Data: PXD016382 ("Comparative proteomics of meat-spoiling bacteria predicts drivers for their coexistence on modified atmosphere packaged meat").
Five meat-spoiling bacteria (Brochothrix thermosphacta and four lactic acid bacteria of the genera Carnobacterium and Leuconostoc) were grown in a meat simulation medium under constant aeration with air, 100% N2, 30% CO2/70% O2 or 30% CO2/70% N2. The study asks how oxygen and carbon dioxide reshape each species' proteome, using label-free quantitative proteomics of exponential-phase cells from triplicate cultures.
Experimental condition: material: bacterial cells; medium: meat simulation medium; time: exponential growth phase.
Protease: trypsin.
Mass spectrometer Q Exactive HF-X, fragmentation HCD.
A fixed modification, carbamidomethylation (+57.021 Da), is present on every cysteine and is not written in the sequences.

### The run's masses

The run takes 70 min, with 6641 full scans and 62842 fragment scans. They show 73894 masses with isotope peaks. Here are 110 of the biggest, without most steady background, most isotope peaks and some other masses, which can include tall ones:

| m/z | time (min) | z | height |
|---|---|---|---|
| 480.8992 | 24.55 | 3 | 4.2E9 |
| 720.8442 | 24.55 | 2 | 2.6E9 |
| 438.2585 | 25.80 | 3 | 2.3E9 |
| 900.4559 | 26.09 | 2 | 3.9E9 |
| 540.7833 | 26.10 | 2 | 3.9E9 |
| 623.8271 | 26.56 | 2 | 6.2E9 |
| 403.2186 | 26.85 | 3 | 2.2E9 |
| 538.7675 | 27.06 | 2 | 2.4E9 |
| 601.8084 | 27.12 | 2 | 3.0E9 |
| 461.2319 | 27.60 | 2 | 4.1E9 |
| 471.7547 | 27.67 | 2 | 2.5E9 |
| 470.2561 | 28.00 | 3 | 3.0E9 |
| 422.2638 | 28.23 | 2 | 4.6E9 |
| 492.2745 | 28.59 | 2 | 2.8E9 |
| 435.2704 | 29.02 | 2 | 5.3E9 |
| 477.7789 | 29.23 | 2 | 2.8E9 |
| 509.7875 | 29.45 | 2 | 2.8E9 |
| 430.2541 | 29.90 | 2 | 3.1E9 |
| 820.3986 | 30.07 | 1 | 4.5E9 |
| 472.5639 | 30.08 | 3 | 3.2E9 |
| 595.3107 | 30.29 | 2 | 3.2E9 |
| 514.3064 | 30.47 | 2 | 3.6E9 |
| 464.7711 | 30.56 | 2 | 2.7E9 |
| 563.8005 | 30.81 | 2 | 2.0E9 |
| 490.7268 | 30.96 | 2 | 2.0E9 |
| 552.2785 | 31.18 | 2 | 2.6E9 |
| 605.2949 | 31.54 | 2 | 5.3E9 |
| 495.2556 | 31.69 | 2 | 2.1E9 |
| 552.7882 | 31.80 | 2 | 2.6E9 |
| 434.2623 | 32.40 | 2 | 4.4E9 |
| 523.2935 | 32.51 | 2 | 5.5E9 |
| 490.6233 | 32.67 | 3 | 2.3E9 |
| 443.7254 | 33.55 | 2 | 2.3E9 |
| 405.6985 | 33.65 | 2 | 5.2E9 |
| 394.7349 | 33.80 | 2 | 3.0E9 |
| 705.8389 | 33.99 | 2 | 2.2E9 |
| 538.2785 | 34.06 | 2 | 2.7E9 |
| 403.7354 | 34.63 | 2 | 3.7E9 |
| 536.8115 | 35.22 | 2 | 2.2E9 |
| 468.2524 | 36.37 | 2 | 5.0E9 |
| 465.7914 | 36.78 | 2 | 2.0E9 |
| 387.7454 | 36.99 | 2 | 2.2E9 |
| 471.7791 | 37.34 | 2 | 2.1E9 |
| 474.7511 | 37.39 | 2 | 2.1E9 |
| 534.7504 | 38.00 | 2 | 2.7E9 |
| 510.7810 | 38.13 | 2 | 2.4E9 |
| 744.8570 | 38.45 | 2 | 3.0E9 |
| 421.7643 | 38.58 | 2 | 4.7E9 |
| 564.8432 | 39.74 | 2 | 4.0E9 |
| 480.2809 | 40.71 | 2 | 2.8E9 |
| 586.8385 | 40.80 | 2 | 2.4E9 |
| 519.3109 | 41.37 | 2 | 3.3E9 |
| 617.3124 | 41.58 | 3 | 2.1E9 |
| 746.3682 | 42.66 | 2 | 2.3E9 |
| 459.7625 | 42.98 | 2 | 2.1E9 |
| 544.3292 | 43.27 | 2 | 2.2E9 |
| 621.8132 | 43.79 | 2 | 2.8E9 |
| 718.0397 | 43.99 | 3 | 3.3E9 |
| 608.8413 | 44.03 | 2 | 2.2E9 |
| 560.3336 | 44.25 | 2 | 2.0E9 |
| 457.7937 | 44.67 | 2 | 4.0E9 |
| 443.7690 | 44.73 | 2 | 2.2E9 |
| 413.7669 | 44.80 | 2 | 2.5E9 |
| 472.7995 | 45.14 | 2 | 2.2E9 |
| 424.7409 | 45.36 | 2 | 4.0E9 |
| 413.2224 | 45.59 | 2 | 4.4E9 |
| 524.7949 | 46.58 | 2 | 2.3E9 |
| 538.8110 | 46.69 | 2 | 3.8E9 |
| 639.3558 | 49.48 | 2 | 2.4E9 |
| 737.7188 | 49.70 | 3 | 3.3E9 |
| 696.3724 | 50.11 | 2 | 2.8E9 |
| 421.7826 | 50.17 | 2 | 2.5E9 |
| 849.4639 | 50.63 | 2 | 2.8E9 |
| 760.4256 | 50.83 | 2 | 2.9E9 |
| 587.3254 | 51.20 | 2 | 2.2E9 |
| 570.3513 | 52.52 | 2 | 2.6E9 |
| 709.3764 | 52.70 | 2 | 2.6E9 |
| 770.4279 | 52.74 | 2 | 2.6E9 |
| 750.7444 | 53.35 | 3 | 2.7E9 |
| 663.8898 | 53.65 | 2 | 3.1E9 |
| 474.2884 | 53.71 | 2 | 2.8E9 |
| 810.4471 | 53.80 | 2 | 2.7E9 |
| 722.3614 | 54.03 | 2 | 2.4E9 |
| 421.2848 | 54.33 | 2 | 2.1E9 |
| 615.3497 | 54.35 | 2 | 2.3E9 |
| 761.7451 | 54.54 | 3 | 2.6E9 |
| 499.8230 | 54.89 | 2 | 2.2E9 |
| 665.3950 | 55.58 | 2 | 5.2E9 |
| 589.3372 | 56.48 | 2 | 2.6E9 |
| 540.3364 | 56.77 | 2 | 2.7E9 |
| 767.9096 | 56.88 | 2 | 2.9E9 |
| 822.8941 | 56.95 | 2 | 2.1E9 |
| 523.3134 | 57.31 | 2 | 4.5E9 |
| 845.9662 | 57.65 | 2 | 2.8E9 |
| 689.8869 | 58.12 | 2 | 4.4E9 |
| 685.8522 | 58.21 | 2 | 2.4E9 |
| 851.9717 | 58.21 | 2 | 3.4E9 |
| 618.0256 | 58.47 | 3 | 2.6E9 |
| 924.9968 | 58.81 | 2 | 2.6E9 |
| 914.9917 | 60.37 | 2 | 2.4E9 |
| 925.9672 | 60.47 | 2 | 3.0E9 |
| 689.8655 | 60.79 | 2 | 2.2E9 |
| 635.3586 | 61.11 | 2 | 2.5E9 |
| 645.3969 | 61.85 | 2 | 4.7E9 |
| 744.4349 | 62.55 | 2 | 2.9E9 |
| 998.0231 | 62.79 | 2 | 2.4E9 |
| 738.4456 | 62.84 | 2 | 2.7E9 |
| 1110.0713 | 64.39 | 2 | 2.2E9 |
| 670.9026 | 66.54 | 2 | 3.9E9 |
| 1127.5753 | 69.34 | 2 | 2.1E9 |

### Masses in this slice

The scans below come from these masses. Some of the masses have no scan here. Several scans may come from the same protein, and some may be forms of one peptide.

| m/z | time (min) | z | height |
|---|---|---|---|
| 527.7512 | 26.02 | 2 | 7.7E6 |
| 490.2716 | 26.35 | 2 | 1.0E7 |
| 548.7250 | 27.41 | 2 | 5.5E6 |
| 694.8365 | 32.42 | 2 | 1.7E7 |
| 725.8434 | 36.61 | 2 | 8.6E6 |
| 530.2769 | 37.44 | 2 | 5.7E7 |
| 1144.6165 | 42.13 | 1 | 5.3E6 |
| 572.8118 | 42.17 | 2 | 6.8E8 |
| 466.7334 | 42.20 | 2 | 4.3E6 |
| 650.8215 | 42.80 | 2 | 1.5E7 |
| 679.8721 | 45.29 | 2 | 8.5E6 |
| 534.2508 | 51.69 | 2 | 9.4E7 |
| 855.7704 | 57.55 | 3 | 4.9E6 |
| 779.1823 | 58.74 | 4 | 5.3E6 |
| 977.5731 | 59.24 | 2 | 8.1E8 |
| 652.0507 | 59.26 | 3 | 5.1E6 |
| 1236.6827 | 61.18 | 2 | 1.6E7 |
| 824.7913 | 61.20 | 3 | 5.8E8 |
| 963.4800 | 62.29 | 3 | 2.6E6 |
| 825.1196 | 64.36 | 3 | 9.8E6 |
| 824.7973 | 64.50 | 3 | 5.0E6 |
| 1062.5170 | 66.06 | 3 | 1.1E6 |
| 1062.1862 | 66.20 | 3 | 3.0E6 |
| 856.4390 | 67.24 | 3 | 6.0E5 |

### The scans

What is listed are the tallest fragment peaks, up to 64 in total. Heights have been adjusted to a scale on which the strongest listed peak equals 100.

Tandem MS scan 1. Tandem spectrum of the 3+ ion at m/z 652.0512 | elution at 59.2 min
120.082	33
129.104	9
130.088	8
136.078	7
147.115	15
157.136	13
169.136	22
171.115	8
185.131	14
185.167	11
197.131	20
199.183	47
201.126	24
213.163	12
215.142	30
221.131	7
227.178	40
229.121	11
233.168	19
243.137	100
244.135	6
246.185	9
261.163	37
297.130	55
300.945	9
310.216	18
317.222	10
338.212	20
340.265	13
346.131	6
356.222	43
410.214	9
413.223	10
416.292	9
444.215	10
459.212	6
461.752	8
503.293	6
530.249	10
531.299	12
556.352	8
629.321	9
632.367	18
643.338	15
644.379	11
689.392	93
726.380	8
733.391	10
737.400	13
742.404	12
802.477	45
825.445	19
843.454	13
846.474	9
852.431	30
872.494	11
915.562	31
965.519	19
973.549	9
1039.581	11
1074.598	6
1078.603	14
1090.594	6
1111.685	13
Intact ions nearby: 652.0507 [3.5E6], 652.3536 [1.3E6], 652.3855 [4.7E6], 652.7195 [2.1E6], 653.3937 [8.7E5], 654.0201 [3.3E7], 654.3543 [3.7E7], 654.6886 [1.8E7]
Ion assignments: y1-H2O (129.104); y1-NH3 (130.088); y1 (147.115); a2 (157.136); b2 (185.131); y2 (246.185); int. PVL (310.216); y3 (317.222); int. SEE (346.131); y4 (416.292); int. SEEL (459.212); b5 (530.249); y11(2+) (556.352); y6 (632.367); b6 (643.338); y7 (689.392); b7 (742.404); y8 (802.477); b8-H2O (825.445); b8 (843.454); y9 (915.562); b10 (1039.581); y11 (1111.685)
Leading candidate: LASEELVTPVLIGSEVAVK [high]
Looks chimeric with: LLLIDGSSIAFR [z=2] - b2 (227.178); b3 (340.265); y7 (737.400); y8 (852.431); y9 (965.519); y10 (1078.603)

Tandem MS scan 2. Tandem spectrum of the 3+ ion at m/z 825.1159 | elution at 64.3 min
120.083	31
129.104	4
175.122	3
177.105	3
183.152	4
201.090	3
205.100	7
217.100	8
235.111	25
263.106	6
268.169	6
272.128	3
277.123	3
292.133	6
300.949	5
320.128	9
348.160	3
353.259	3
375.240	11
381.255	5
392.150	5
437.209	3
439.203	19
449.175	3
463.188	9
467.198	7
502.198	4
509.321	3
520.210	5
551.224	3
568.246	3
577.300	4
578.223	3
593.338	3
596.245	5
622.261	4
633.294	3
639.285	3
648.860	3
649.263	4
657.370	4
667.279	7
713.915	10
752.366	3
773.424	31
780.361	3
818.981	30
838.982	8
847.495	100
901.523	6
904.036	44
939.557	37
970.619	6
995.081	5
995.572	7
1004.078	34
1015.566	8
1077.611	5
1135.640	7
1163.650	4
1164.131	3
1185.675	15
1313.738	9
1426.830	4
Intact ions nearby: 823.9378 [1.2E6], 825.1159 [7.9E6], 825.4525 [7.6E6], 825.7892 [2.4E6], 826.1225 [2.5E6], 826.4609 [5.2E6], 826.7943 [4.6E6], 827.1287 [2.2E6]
Ion assignments: immonium F (120.083); y1 (175.122); a2 (177.105); int. EA (201.090); b2 (205.100); int. N[Deamidated]F-CO (235.111); int. N[Deamidated]F (263.106); int. IGP (268.169); int. FE (277.123); a3 (292.133); b3 (320.128); int. FEA (348.160); y3 (375.240); int. IGPI (381.255); int. N[Deamidated]FE (392.150); a4 (439.203); int. GN[Deamidated]FE (449.175); int. N[Deamidated]FEA (463.188); b4 (467.198); a5 (568.246); y5 (577.300); y11(2+) (593.338); b5 (596.245); a6 (639.285); y12-NH3(2+) (648.860); b6-H2O (649.263); y12(2+) (657.370); b6 (667.279); y13(2+) (713.915); a7 (752.366); y7 (773.424); b7 (780.361); y15(2+) (818.981); y16-NH3(2+) (838.982); y16(2+) (847.495); y8 (901.523); y17(2+) (904.036); y18(2+) (939.557); y19-H2O(2+) (995.081); y19-NH3(2+) (995.572); y19(2+) (1004.078); y9 (1015.566); y20(2+) (1077.611); y22(2+) (1163.650); y11 (1185.675); y12 (1313.738); y13 (1426.830)
Leading candidate: FGN[Deamidated]FEAIGPILQGLNKPVSDLSR [high]

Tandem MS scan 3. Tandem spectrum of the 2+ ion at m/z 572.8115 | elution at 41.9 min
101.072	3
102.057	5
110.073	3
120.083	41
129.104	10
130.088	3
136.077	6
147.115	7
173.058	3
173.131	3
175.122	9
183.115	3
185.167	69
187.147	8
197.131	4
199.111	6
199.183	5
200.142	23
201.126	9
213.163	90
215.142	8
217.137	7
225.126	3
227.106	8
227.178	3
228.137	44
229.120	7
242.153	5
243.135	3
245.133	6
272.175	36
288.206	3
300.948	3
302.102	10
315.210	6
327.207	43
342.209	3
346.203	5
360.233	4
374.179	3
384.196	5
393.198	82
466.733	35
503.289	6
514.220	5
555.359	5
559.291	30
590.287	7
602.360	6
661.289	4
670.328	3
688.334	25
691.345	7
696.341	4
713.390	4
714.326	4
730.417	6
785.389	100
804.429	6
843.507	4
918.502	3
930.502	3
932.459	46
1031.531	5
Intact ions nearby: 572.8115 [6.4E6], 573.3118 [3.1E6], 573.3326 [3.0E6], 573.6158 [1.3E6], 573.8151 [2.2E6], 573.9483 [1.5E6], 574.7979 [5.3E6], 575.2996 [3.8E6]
Ion assignments: immonium E (102.057); immonium F (120.083); y1 (175.122); a2 (185.167); int. PE-CO (199.111); b2 (213.163); int. FP-CO (217.137); int. PE (227.106); int. FP (245.133); y2 (272.175); b3 (360.233); int. FPE (374.179); y3-NH3 (384.196); y7(2+) (393.198); y8(2+) (466.733); int. PEGTE (514.220); y5 (559.291); y6-H2O (670.328); y6 (688.334); y7 (785.389); y8 (932.459); y9 (1031.531)
Leading candidate: IVFPEGTEPR [high]

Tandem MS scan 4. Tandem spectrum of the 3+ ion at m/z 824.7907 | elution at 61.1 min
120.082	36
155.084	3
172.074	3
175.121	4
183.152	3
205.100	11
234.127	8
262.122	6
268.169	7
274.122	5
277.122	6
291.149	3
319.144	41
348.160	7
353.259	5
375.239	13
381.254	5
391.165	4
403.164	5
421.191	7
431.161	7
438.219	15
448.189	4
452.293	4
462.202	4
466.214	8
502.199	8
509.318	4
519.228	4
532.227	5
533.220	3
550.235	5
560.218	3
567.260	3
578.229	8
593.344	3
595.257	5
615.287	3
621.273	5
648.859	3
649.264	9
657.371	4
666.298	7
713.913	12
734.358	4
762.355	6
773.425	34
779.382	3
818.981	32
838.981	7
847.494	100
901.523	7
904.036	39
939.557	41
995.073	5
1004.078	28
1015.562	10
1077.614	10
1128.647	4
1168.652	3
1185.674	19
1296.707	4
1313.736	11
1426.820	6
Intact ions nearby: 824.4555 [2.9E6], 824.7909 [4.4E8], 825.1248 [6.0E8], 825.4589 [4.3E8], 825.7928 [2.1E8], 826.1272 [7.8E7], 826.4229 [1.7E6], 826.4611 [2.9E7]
Relative to scan 2, this peptide measures about 0.98 Da lighter. Shared peaks include that scan's y13, y13(2+), y15(2+), y16(2+), y17(2+), y18(2+), y19(2+) and y20(2+). Moved by the same mass: scan 2's b3 to 319.144, b4 to 466.214, b5 to 595.257, b6 to 666.298, b7 to 779.382.
Ion assignments: immonium F (120.082); int. GP (155.084); int. GN (172.074); y1 (175.121); b2 (205.100); int. NF-CO (234.127); int. NF (262.122); int. IGP (268.169); int. FE (277.122); a3 (291.149); b3 (319.144); int. FEA (348.160); y3 (375.239); int. IGPI (381.254); int. NFE (391.165); a4 (438.219); int. GNFE (448.189); int. PILQ (452.293); int. NFEA (462.202); b4 (466.214); int. PILQG (509.318); a5 (567.260); b5-NH3 (578.229); y11(2+) (593.344); b5 (595.257); y12-NH3(2+) (648.859); b6-NH3 (649.264); y12(2+) (657.371); b6 (666.298); y13(2+) (713.913); b7-NH3 (762.355); y7 (773.425); b7 (779.382); y15(2+) (818.981); y16-NH3(2+) (838.981); y16(2+) (847.494); y8 (901.523); y17(2+) (904.036); y18(2+) (939.557); y19-H2O(2+) (995.073); y19(2+) (1004.078); y9 (1015.562); y20(2+) (1077.614); y10 (1128.647); y11-NH3 (1168.652); y11 (1185.674); y12-NH3 (1296.707); y12 (1313.736); y13 (1426.820)
Leading candidate: FGNFEAIGPILQGLNKPVSDLSR [high]

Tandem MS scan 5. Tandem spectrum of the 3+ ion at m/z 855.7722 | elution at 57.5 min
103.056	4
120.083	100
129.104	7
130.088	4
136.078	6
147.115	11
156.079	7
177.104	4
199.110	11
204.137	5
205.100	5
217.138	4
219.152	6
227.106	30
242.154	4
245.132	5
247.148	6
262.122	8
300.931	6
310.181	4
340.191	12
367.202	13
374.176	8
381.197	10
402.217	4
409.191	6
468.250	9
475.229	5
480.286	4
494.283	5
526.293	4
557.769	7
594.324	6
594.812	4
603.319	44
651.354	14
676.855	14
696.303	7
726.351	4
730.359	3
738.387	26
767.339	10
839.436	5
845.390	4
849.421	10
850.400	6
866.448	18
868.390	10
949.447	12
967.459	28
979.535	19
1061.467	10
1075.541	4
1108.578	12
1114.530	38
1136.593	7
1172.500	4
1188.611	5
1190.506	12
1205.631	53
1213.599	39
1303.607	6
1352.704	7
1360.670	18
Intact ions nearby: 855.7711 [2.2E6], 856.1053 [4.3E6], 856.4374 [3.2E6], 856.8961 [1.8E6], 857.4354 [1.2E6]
Ion assignments: immonium F (120.083); y1-H2O (129.104); y1-NH3 (130.088); immonium Y (136.078); y1 (147.115); int. PE-CO (199.110); int. FP-CO (217.138); int. VF-CO (219.152); int. PE (227.106); int. LQ (242.154); int. FP (245.132); int. VF (247.148); y2 (310.181); int. PEL (340.191); y3 (367.202); int. FPE (374.176); int. PELQ (468.250); b10-H2O(2+) (475.229); y4 (480.286); b11(2+) (557.769); y11(2+) (603.319); y6 (651.354); y12(2+) (676.855); b7 (696.303); y7 (738.387); b8 (767.339); y8-NH3 (849.421); y8 (866.448); b9 (868.390); b10-H2O (949.447); b10 (967.459); y9 (979.535); y10 (1108.578); b11 (1114.530); y11-NH3 (1188.611); y11 (1205.631); b12 (1213.599); y12 (1352.704); b13 (1360.670)
Leading candidate: DSEVAGHATVFVFPELQSGNIGYK [high]

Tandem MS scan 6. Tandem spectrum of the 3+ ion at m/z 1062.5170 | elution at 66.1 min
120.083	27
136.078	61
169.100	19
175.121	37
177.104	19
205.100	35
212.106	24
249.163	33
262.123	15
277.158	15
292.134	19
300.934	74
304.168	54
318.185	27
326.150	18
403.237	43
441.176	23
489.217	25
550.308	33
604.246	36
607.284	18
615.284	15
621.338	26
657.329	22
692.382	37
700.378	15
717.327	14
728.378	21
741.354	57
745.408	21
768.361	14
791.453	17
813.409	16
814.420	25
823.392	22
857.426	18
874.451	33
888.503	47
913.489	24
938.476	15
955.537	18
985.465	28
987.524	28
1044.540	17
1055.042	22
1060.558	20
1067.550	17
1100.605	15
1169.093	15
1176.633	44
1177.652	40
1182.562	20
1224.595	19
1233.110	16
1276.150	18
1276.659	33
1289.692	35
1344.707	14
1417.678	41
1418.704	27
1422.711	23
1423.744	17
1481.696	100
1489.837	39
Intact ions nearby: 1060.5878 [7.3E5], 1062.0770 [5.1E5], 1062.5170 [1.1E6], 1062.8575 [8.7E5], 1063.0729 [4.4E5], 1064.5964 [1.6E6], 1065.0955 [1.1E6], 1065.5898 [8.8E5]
Ion assignments: immonium F (120.083); immonium Y (136.078); y1 (175.121); a2 (177.104); b2 (205.100); b3 (304.168); int. AFV (318.185); int. PNN (326.150); b4 (403.237); int. DPNN (441.176); int. PNNY (489.217); y4 (550.308); b6-NH3 (615.284); y5 (621.338); y6 (692.382); b7-NH3 (728.378); y13(2+) (741.354); b7 (745.408); y7 (791.453); b8-NH3 (857.426); b8 (874.451); y8 (938.476); y17(2+) (985.465); b9 (987.524); y9 (1067.550); b10 (1100.605); y10 (1182.562); y13 (1481.696)
Leading candidate: GFVVDNIEIIDPNNYPAMDEM[Oxidation]VAAFVER picked at isotope +1 [medium]

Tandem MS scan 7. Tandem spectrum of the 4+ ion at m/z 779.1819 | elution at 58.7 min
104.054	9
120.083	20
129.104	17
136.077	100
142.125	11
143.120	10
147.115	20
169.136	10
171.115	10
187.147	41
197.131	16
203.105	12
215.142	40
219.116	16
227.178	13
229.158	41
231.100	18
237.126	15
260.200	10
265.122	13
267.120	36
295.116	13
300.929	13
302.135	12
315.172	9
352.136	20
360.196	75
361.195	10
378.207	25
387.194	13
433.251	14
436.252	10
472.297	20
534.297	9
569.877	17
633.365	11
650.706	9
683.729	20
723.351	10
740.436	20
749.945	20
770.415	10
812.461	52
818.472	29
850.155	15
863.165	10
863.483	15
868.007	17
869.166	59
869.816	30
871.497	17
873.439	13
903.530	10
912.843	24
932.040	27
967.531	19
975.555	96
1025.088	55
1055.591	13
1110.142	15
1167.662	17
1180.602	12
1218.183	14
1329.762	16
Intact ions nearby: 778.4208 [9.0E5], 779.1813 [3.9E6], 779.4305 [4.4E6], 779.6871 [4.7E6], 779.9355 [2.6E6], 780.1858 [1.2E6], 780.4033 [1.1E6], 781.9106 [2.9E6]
Ion assignments: immonium M (104.054); y1-H2O (129.104); immonium Y (136.077); int. GL-CO (143.120); y1 (147.115); int. GL (171.115); y3(2+) (187.147); b2-H2O (197.131); b2 (215.142); int. II (227.178); int. TY-CO (237.126); y2 (260.200); int. TY (265.122); int. YM-CO (267.120); int. YM (295.116); int. VSGA (315.172); int. YMG (352.136); b3-H2O (360.196); b3 (378.207); int. GLTD (387.194); y10(2+) (569.877); y19(3+) (650.706); y20(3+) (683.729); y22(3+) (740.436); y14(2+) (749.945); y24(3+) (812.461); y15(2+) (818.472); y25(3+) (850.155); y16(2+) (868.007); y26(3+) (869.166); y17(2+) (903.530); y27(3+) (912.843); y18(2+) (932.040); y19(2+) (975.555); y20(2+) (1025.088); y22(2+) (1110.142); y23(2+) (1167.662); y24(2+) (1218.183)
Leading candidate: LTYMGLTDGLVSGAVHSTGDTVRPALQIIK [high]

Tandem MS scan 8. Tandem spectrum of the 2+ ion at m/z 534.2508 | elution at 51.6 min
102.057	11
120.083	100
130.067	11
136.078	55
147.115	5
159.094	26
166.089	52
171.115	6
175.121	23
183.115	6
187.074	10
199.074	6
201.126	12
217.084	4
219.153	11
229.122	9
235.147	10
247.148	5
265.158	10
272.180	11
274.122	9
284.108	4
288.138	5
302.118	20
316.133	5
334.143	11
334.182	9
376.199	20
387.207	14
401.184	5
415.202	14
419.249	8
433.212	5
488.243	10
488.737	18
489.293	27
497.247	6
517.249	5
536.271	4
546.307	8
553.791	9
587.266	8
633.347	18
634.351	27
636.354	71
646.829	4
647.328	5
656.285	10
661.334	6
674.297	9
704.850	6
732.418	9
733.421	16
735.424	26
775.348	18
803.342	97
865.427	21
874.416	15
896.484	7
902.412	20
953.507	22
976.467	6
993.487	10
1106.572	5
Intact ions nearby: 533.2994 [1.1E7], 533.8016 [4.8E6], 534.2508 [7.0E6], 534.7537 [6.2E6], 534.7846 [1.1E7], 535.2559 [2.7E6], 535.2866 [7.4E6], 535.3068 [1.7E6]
Ion assignments: immonium E (102.057); immonium F (120.083); immonium W (159.094); y1 (166.089); y2-H2O (247.148); y2 (265.158); b3 (401.184); b4 (587.266); b5-H2O (656.285); b5 (674.297); a6 (775.348); b6 (803.342); a7 (874.416); b7 (902.412)
Leading candidate: RDEWSEVF [high]
Looks chimeric with: LGYVVDMIR [z=2] - b2 (171.115); y1 (175.121); b3 (334.182); y3 (419.249); y5 (633.347); y6 (732.418)

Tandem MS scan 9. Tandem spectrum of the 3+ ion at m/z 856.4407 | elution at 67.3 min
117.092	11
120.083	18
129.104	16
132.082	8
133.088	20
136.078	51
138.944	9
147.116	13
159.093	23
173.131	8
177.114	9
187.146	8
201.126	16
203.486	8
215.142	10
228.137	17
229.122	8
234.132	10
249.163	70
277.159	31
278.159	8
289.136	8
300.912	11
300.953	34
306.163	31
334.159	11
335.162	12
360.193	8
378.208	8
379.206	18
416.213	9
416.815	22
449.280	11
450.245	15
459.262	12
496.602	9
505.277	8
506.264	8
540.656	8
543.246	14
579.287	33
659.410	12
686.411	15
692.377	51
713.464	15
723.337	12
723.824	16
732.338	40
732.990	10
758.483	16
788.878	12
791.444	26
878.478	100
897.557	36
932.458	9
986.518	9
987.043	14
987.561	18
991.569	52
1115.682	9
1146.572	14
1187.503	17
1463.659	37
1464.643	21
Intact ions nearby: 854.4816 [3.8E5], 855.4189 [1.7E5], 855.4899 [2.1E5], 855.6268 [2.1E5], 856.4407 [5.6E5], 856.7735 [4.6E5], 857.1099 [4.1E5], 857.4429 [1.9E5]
Ion assignments: y1-H2O (129.104); immonium Y (136.078); y1 (147.116); int. TV-CO (173.131); int. LT-CO (187.146); int. TV (201.126); int. LT (215.142); int. IN (228.137); int. DI (229.122); a2 (249.163); b2 (277.159); y2 (278.159); b3-H2O (360.193); b3 (378.208); y3 (379.206); y4 (450.245); b4-H2O (459.262); y5 (579.287); y6 (692.377); b12-H2O(2+) (723.337); b12-NH3(2+) (723.824); b12(2+) (732.338); b13(2+) (788.878); y7 (791.444); y8 (878.478); y16(2+) (932.458); y9 (991.569); b12 (1463.659)
Leading candidate: YLTVINHDNYDDILSVLEATMK [high]

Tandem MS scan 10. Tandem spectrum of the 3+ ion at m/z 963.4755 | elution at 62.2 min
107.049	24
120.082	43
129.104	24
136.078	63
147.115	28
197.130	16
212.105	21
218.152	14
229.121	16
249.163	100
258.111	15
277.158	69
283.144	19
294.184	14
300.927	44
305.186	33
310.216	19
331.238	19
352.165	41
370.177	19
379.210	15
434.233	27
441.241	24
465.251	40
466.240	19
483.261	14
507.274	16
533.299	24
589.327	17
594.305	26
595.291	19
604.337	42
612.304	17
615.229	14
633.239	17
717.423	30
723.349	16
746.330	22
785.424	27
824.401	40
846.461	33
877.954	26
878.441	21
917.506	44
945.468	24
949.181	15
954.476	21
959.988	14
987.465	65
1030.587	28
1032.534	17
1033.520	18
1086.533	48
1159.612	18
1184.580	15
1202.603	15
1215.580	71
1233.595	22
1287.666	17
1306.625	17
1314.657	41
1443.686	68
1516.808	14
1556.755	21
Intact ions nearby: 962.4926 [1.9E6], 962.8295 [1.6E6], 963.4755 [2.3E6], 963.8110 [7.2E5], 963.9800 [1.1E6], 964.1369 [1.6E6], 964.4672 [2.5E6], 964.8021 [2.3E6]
Ion assignments: immonium F (120.082); y1-H2O (129.104); immonium Y (136.078); y1 (147.115); y2 (218.152); a2 (249.163); b2 (277.158); int. PNA (283.144); y3 (305.186); y4 (434.233); y5 (533.299); y6 (604.337); y7 (717.423); y15(2+) (785.424); y8 (846.461); y9 (917.506); y10 (1030.587); y20-NH3(2+) (1032.534); y11 (1159.612); y24(2+) (1306.625)
Leading candidate: YLFSDCAINVNPNAQELAEIAVESAK with a sodium ion in place of a proton (+21.982 Da); the site is not settled [fairly high]

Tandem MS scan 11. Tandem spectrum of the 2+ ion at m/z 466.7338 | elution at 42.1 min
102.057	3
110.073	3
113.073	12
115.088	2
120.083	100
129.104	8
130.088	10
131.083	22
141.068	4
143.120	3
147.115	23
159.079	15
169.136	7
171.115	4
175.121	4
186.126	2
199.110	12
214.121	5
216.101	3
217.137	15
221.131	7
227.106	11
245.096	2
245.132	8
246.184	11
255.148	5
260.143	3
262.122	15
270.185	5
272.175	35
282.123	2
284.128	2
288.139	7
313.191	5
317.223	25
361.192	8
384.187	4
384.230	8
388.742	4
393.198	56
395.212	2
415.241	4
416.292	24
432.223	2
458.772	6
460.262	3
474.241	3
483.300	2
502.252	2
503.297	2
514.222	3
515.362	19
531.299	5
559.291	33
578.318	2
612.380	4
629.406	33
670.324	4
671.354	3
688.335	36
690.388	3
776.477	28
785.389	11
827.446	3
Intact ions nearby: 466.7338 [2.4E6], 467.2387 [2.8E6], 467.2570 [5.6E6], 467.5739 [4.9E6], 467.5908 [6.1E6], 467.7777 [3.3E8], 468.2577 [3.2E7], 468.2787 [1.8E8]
Relative to scan 3, this peptide measures about 212.16 Da lighter. The two peak together, so the shorter may have broken off the longer in the ion source. Shared peaks include that scan's y1, y2, y5, y6, y7 and y7(2+).
Ion assignments: immonium E (102.057); immonium F (120.083); int. GT-CO (131.083); int. GT-H2O (141.068); int. GT (159.079); y1 (175.121); int. PE-CO (199.110); a2 (217.137); int. PE (227.106); b2 (245.132); y2-NH3 (255.148); y2 (272.175); int. PEG (284.128); y7(2+) (393.198); int. PEGTE (514.222); y5 (559.291); y6-H2O (670.324); y6 (688.335); y7 (785.389)
Leading candidate: FPEGTEPR [high]

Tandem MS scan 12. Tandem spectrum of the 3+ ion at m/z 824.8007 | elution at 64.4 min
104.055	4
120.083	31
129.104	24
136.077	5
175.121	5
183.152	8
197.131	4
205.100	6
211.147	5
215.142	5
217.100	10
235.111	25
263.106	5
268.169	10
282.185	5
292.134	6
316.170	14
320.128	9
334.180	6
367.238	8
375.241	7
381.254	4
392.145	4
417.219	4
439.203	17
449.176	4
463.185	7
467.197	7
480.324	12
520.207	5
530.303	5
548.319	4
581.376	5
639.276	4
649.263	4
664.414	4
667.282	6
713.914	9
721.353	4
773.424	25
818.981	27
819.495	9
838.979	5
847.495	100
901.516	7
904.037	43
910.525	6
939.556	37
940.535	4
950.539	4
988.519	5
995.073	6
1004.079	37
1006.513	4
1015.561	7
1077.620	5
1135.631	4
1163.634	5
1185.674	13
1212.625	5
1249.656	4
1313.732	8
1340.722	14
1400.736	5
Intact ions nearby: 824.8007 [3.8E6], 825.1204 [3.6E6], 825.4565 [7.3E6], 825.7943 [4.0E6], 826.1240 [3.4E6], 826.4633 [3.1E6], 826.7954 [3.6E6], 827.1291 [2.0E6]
Same precursor as scan 4, but 3 min later. Shared peaks include scan 4's y12, y13(2+), y15(2+), y16(2+), y17(2+), y18(2+), y19(2+) and y20(2+).
Ion assignments: immonium F (120.083); y1 (175.121); int. PI-CO (183.152); int. PV (197.131); b2 (205.100); int. PI (211.147); int. IGP (268.169); y3 (375.241); int. IGPI (381.254); y13(2+) (713.914); y7 (773.424); y15(2+) (818.981); y16-NH3(2+) (838.979); y16(2+) (847.495); y8 (901.516); y17(2+) (904.037); y18(2+) (939.556); y19-H2O(2+) (995.073); y19(2+) (1004.079); y9 (1015.561); y20(2+) (1077.620); y11 (1185.674); y12 (1313.732)
Leading candidate: FGNFEAIGPILQGLNKPVSDLSR [fairly high]

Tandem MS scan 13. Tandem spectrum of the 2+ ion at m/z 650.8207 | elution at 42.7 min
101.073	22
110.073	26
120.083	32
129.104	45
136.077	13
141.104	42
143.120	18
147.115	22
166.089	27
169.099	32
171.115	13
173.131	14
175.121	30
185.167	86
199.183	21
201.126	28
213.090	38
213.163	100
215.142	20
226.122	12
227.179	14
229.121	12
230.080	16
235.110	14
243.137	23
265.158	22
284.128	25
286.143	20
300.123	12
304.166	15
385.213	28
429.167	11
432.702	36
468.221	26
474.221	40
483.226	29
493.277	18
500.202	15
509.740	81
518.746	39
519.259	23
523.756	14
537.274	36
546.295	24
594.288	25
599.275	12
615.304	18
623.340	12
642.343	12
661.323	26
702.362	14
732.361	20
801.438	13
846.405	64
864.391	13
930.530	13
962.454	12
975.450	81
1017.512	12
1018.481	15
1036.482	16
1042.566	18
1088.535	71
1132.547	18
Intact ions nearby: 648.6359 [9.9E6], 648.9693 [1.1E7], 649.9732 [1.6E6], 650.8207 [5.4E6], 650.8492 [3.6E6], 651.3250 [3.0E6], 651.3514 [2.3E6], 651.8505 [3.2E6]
Ion assignments: immonium H (110.073); immonium F (120.083); a2 (141.104); y1 (166.089); b2 (169.099); y2 (265.158); b3 (284.128); int. PDS (300.123); int. PDSE (429.167); b9(2+) (432.702); b10(2+) (468.221); b5 (500.202); b11-H2O(2+) (509.740); b11(2+) (518.746); b6 (599.275); y12(2+) (615.304); y7 (702.362); y8 (801.438); b9 (864.391); y10 (1017.512); b11-H2O (1018.481); b11 (1036.482); y11 (1132.547)
Leading candidate: APDSEVAGHATVF [high]

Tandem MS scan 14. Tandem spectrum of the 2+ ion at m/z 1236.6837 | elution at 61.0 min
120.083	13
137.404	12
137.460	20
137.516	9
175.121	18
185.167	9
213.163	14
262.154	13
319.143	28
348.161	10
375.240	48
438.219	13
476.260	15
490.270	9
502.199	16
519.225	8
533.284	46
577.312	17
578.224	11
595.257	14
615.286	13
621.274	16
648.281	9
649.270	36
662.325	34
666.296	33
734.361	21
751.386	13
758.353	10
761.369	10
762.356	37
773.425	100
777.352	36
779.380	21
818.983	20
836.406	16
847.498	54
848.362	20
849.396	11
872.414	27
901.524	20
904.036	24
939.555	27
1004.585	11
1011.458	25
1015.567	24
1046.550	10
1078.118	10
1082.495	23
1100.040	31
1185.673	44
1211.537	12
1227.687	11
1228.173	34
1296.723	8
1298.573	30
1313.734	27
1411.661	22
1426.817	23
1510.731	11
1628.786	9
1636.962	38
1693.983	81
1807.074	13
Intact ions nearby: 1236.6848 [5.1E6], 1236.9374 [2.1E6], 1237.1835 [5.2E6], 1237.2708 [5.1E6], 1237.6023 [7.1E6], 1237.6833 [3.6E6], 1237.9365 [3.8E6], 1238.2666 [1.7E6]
The same neutral mass as scan 4, in a different charge state and at about the same time. Shared peaks include scan 4's y9, y11, y12, y13, y15(2+), y16(2+), y17(2+) and y18(2+).
Ion assignments: immonium F (120.083); y1 (175.121); y2 (262.154); b3 (319.143); int. FEA (348.161); y3 (375.240); y4 (490.270); b5 (595.257); b6-H2O (648.281); b6-NH3 (649.270); b6 (666.296); a7 (751.386); b7-H2O (761.369); b7-NH3 (762.356); y7 (773.425); b7 (779.380); y15(2+) (818.983); b8 (836.406); y16(2+) (847.498); y8 (901.524); y17(2+) (904.036); y18(2+) (939.555); y9 (1015.567); b10 (1046.550); y11 (1185.673); precursor-H2O(2+) (1227.687); precursor-NH3(2+) (1228.173); y12 (1313.734); y13 (1426.817); y15 (1636.962); y16 (1693.983); y17 (1807.074)
Leading candidate: FGNFEAIGPILQGLNKPVSDLSR [high]
Looks chimeric with: VLMSAVANAEHNYDLDVENLVISEAYANEGPTMK [z=3] - b2 (213.163); y4 (476.260); y5 (533.284); y6 (662.325); b15 (1628.786)

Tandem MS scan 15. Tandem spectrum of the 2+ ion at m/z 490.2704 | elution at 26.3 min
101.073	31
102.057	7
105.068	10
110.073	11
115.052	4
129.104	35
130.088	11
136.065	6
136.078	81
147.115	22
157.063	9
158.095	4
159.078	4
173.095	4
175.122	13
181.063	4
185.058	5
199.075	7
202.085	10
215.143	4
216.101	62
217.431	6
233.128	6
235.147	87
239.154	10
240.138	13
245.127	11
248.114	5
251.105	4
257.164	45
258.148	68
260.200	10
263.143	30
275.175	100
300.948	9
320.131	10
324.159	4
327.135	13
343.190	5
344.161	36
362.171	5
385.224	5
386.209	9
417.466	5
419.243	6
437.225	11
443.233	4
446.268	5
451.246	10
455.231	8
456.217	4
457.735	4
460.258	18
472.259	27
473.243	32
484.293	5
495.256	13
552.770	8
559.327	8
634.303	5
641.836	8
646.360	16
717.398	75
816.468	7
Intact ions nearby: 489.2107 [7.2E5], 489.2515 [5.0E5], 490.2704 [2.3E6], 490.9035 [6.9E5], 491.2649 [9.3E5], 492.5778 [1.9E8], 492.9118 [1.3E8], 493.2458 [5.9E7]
Ion assignments: immonium Q (101.073); y1-H2O (129.104); y1-NH3 (130.088); immonium Y (136.078); y1 (147.115); int. AS (159.078); a2 (235.147); y2-H2O (257.164); y2-NH3 (258.148); b2 (263.143); y2 (275.175); y3-H2O (385.224); y3-NH3 (386.209); y4-NH3 (443.233); y4 (460.258); y5 (559.327); y6 (646.360); y7 (717.398); y8 (816.468)
Leading candidate: YVASVGQQK [high]

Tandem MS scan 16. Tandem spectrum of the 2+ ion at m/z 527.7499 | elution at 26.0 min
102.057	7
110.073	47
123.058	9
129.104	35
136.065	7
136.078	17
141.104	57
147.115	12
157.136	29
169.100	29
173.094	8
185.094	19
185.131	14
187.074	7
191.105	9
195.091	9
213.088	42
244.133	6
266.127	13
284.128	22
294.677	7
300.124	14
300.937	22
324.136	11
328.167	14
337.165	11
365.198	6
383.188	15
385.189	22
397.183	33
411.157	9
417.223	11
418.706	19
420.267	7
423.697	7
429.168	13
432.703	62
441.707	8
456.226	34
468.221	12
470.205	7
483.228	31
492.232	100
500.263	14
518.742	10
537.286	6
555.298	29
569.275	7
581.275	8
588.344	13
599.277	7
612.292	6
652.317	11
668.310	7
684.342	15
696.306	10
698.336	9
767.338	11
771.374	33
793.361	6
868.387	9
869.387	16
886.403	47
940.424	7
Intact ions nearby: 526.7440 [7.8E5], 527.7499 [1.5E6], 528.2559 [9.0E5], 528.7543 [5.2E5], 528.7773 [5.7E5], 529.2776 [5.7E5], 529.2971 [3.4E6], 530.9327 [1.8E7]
Compared with scan 13, the neutral mass is about 246.14 Da lighter. The peaks in common include scan 13's b2, b3, b6, b9(2+) and b10(2+). Moved by the same mass, divided by the ion's charge: that scan's y7 to 456.226 (y5 here), y8 to 555.298 (y6 here), y10 to 771.374 (y8 here), y11 to 886.403 (y9 here), y12(2+) to 492.232 (y10(2+) here).
Ion assignments: y1-H2O (102.057); immonium H (110.073); a2 (141.104); b2 (169.100); y2-H2O (173.094); y2 (191.105); int. GH (195.091); int. AGH (266.127); b3 (284.128); int. PDS (300.124); y3 (328.167); int. AGHA (337.165); int. VAGH (365.198); y4 (385.189); b9-H2O(2+) (423.697); int. PDSE (429.168); b9(2+) (432.703); y5 (456.226); b10(2+) (468.221); y10-H2O(2+) (483.228); y10(2+) (492.232); precursor-H2O(2+) (518.742); y6-H2O (537.286); y6 (555.298); b6 (599.277); y7 (684.342); y8 (771.374); y9-H2O (868.387); y9 (886.403)
Leading candidate: APDSEVAGHAT [high]

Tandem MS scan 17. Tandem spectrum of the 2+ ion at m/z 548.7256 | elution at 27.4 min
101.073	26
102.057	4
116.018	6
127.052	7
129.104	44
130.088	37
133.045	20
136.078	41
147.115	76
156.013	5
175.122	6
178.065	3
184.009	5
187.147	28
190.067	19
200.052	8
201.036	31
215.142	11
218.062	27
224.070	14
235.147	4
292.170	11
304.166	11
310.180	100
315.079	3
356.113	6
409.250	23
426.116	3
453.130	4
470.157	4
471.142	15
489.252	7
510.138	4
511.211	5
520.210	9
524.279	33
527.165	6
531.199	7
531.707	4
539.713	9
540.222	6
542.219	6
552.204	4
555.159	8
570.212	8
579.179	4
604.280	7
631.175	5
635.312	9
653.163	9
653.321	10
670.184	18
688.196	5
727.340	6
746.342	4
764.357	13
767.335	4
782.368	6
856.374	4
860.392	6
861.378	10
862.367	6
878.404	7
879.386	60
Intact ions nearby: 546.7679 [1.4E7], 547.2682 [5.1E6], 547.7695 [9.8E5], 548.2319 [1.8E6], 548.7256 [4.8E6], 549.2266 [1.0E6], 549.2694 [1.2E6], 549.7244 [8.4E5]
Ion assignments: immonium E (102.057); y1-H2O (129.104); y1-NH3 (130.088); immonium C(cam) (133.045); immonium Y (136.078); y1 (147.115); a2 (190.067); b2-H2O (200.052); b2 (218.062); y2-H2O (292.170); y2 (310.180); b3 (315.079); int. N[Ammonia-loss]EE (356.113); y3 (409.250); b4-H2O (426.116); int. N[Ammonia-loss]EED (471.142); y8-H2O(2+) (511.211); y8(2+) (520.210); y4 (524.279); precursor-H2O(2+) (539.713); b5-H2O (555.159); y5-H2O (635.312); y5 (653.321); b6-H2O (670.184); b6 (688.196); y6-H2O (764.357); y6 (782.368); y7-H2O (861.378); y7 (879.386)
Leading candidate: GCN[Ammonia-loss]EEDVYK [medium]

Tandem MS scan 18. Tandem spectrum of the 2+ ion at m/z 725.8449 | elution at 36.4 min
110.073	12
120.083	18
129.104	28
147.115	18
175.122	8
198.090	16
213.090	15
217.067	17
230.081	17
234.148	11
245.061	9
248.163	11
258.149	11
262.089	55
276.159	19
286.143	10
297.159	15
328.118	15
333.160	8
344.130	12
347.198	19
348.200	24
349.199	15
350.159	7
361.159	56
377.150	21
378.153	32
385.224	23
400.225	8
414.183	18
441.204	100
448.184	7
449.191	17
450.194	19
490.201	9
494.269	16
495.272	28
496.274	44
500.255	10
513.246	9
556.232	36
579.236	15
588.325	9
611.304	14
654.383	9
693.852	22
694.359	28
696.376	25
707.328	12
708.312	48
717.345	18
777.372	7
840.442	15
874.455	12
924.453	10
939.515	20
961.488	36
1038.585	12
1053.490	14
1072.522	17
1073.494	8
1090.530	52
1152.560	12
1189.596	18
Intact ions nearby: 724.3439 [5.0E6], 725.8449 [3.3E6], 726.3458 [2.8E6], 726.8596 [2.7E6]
Ion assignments: immonium H (110.073); immonium F (120.083); y1-H2O (129.104); y1 (147.115); b2-CH4SO (198.090); b2-NH3 (245.061); y2 (248.163); b2 (262.089); b3-CH4SO (297.159); a3 (333.160); b3-NH3 (344.130); b3 (361.159); y3 (385.224); b4 (490.201); y4 (500.255); y7 (874.455); y8 (961.488); y9-H2O (1072.522); y9-NH3 (1073.494); y9 (1090.530); y10 (1189.596)
Leading candidate: M[Oxidation]NVESFNLDHTK [high]

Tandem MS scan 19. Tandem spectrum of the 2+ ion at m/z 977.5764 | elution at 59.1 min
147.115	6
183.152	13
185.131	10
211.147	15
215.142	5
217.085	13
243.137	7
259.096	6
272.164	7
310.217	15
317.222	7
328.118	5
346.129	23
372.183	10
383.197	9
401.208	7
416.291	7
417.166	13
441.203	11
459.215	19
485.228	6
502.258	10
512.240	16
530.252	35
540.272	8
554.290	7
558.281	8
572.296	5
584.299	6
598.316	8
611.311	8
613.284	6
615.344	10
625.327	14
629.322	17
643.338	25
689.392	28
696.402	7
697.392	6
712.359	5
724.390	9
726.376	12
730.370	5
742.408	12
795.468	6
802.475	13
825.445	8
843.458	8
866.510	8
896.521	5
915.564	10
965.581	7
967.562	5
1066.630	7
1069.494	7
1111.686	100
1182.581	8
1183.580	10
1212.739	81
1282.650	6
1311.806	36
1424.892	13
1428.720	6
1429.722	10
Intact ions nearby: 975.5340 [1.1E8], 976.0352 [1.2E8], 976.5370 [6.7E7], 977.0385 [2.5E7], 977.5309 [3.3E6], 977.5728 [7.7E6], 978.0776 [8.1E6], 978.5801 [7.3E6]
Same neutral mass as scan 1, in a different charge state and at about the same time. Recurring here: scan 1's b8, y1, y3, y4, y7, y8, y9 and y11.
Ion assignments: y1 (147.115); b2 (185.131); int. EL-CO (215.142); int. SE (217.085); int. EL (243.137); int. EE (259.096); b3 (272.164); int. PVL (310.217); y3 (317.222); int. SEE-H2O (328.118); int. SEE (346.129); int. EEL (372.183); b4-H2O (383.197); b4 (401.208); y4 (416.291); int. ASEE (417.166); int. SEEL (459.215); a5 (502.258); b5-H2O (512.240); b5 (530.252); y6-NH3 (615.344); b6-H2O (625.327); b6 (643.338); y7 (689.392); b7-H2O (724.390); b7 (742.408); y8 (802.475); b8-H2O (825.445); b8 (843.458); y9 (915.564); y11 (1111.686); y12 (1212.739); y13 (1311.806); y14 (1424.892)
Leading candidate: LASEELVTPVLIGSEVAVK [high]

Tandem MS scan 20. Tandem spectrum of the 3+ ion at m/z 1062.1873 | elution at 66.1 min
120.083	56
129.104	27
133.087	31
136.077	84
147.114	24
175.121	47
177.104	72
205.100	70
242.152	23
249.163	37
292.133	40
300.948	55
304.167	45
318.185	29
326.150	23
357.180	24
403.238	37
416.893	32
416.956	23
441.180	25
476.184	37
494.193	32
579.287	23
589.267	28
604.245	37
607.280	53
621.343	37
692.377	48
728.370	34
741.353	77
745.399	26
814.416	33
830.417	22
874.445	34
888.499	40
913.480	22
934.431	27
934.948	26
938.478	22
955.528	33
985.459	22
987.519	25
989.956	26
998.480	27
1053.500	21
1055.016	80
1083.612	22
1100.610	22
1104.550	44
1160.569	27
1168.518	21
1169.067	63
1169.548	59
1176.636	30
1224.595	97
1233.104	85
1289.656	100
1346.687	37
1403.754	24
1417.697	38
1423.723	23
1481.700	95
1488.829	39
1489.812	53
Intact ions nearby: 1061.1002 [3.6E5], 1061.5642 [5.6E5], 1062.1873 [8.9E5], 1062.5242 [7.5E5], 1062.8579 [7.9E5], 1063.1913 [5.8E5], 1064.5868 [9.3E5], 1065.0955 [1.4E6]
Ion assignments: immonium F (120.083); immonium Y (136.077); y1 (175.121); a2 (177.104); b2 (205.100); int. VAA (242.152); b3 (304.167); int. AFV (318.185); int. PNN (326.150); int. NIE (357.180); b4 (403.238); int. DPNN (441.180); y5 (621.343); y6 (692.377); b7-NH3 (728.370); y13(2+) (741.353); b7 (745.399); b8 (874.445); y8 (938.478); y17(2+) (985.459); b9 (987.519); b10 (1100.610); y13-CH4SO (1417.697); y13 (1481.700)
Leading candidate: GFVVDNIEIIDPNNYPAMDEM[Oxidation]VAAFVER [fairly high] or GFVVDNIEIIDPNNYPAM[Oxidation]DEMVAAFVER [very low]
The site of the modification is ambiguous.
Looks chimeric with: GFSSDIIQEVLQNIDTQKDDEDEYAALK [z=3] - y1 (147.114); b3 (292.133); b5 (494.193); b6 (607.280); y10 (1168.518)

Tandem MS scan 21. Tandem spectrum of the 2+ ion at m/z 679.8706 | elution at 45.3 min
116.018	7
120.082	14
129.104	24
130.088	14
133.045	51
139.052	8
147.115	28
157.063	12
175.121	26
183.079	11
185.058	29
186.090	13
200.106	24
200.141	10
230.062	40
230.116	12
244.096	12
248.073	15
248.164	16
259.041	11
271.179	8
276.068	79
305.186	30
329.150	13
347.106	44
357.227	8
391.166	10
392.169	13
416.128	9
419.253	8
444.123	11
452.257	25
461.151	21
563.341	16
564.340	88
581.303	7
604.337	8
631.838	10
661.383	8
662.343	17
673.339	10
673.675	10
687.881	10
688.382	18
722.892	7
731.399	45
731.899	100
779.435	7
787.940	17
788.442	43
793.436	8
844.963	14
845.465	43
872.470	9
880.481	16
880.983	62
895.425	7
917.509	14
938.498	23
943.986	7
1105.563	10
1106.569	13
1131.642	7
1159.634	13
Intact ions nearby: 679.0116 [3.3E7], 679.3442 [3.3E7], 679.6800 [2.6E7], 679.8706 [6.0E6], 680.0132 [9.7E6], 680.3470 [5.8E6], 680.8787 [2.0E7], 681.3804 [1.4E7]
Against scan 10, the neutral mass is about 1529.68 Da lighter. Shared peaks include scan 10's y1, y3, y6, y9 and y11.
Ion assignments: y1-H2O (129.104); y1-NH3 (130.088); y1 (147.115); b2-NH3 (183.079); b2 (200.106); y2-H2O (200.141); y3 (305.186); b3 (329.150); y6 (604.337); y9 (917.509); y11 (1159.634)
Leading candidate: AQELAEIAVESAK [medium]

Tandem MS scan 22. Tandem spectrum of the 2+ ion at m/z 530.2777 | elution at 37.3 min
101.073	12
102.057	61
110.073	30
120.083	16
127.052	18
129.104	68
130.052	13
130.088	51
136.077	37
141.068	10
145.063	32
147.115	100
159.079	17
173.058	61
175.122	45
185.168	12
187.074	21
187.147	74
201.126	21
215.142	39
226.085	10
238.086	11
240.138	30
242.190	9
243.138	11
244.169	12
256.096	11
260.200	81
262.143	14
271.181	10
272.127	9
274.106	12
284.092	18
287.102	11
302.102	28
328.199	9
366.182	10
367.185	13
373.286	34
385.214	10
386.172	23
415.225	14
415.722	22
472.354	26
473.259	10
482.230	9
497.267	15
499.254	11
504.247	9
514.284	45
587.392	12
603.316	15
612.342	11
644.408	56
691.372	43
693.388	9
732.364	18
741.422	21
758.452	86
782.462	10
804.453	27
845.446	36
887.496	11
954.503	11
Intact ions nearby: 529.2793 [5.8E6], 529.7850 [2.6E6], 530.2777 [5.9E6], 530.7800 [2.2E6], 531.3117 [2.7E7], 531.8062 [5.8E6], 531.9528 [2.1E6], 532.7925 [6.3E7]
Ion assignments: immonium E (102.057); y1-H2O (129.104); y1-NH3 (130.088); a2 (145.063); y1 (147.115); b2 (173.058); y2-H2O (242.190); y2 (260.200); int. GDV (272.127); a3 (274.106); b3-H2O (284.092); int. NGD (287.102); b3 (302.102); y3 (373.286); int. GDVI (385.214); int. NGDV (386.172); y4 (472.354); y6 (644.408); y7-NH3 (741.422); y7 (758.452); y8 (887.496)
Leading candidate: DGENGDVILK [high]

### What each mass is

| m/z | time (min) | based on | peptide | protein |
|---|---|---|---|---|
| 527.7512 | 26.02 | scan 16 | APDSEVAGHAT | pta |
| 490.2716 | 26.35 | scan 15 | YVASVGQQK | pta |
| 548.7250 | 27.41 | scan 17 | GCN[Ammonia-loss]EEDVYK (uncertain) | pta, if the peptide is right |
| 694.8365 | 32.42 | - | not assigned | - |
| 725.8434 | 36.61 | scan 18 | M[Oxidation]NVESFNLDHTK | luxS |
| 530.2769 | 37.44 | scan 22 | DGENGDVILK | luxS |
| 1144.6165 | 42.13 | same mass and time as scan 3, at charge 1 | IVFPEGTEPR | pta |
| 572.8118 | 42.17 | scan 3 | IVFPEGTEPR | pta |
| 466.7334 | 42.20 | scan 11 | FPEGTEPR | pta |
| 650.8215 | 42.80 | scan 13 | APDSEVAGHATVF | pta |
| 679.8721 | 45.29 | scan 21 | AQELAEIAVESAK (uncertain) | pta, if the peptide is right |
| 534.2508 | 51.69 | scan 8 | RDEWSEVF | luxS |
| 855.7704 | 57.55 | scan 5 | DSEVAGHATVFVFPELQSGNIGYK | pta |
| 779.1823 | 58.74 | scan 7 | LTYMGLTDGLVSGAVHSTGDTVRPALQIIK | pta |
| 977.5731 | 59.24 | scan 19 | LASEELVTPVLIGSEVAVK | pta |
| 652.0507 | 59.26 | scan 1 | LASEELVTPVLIGSEVAVK | pta |
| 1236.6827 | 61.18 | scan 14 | FGNFEAIGPILQGLNKPVSDLSR | pta |
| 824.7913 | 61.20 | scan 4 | FGNFEAIGPILQGLNKPVSDLSR | pta |
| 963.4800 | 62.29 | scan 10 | YLFSDCAINVNPNAQELAEIAVESAK with a sodium ion in place of a proton (+21.982 Da); the site is not settled | pta |
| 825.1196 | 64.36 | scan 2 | FGN[Deamidated]FEAIGPILQGLNKPVSDLSR | pta |
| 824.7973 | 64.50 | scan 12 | FGNFEAIGPILQGLNKPVSDLSR | pta |
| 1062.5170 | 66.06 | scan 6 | GFVVDNIEIIDPNNYPAMDEM[Oxidation]VAAFVER picked at isotope +1 (uncertain) | pta, if the peptide is right |
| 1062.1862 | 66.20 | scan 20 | GFVVDNIEIIDPNNYPAMDEM[Oxidation]VAAFVER (site uncertain) | pta |
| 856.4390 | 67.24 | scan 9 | YLTVINHDNYDDILSVLEATMK | luxS |

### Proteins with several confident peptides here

- Scans 1, 2, 3, 4, 5, 7, 10, 11, 12, 13, 14, 15, 16, 19 and 20: 11 peptides of Phosphate acetyltransferase (pta, A0AAW9JQK3). These scans cover residues 18-27, 35-53, 60-87, 111-140, 163-188, 244-278 and 283-305 of its 326 residues. Scans 6, 17 and 21 may belong here too.
- Scans 8, 9, 18 and 22: 4 peptides of S-ribosylhomocysteine lyase (luxS, A0AAW9K7S4). These scans cover residues 1-12, 25-34, 83-104 and 142-149 of its 149 residues.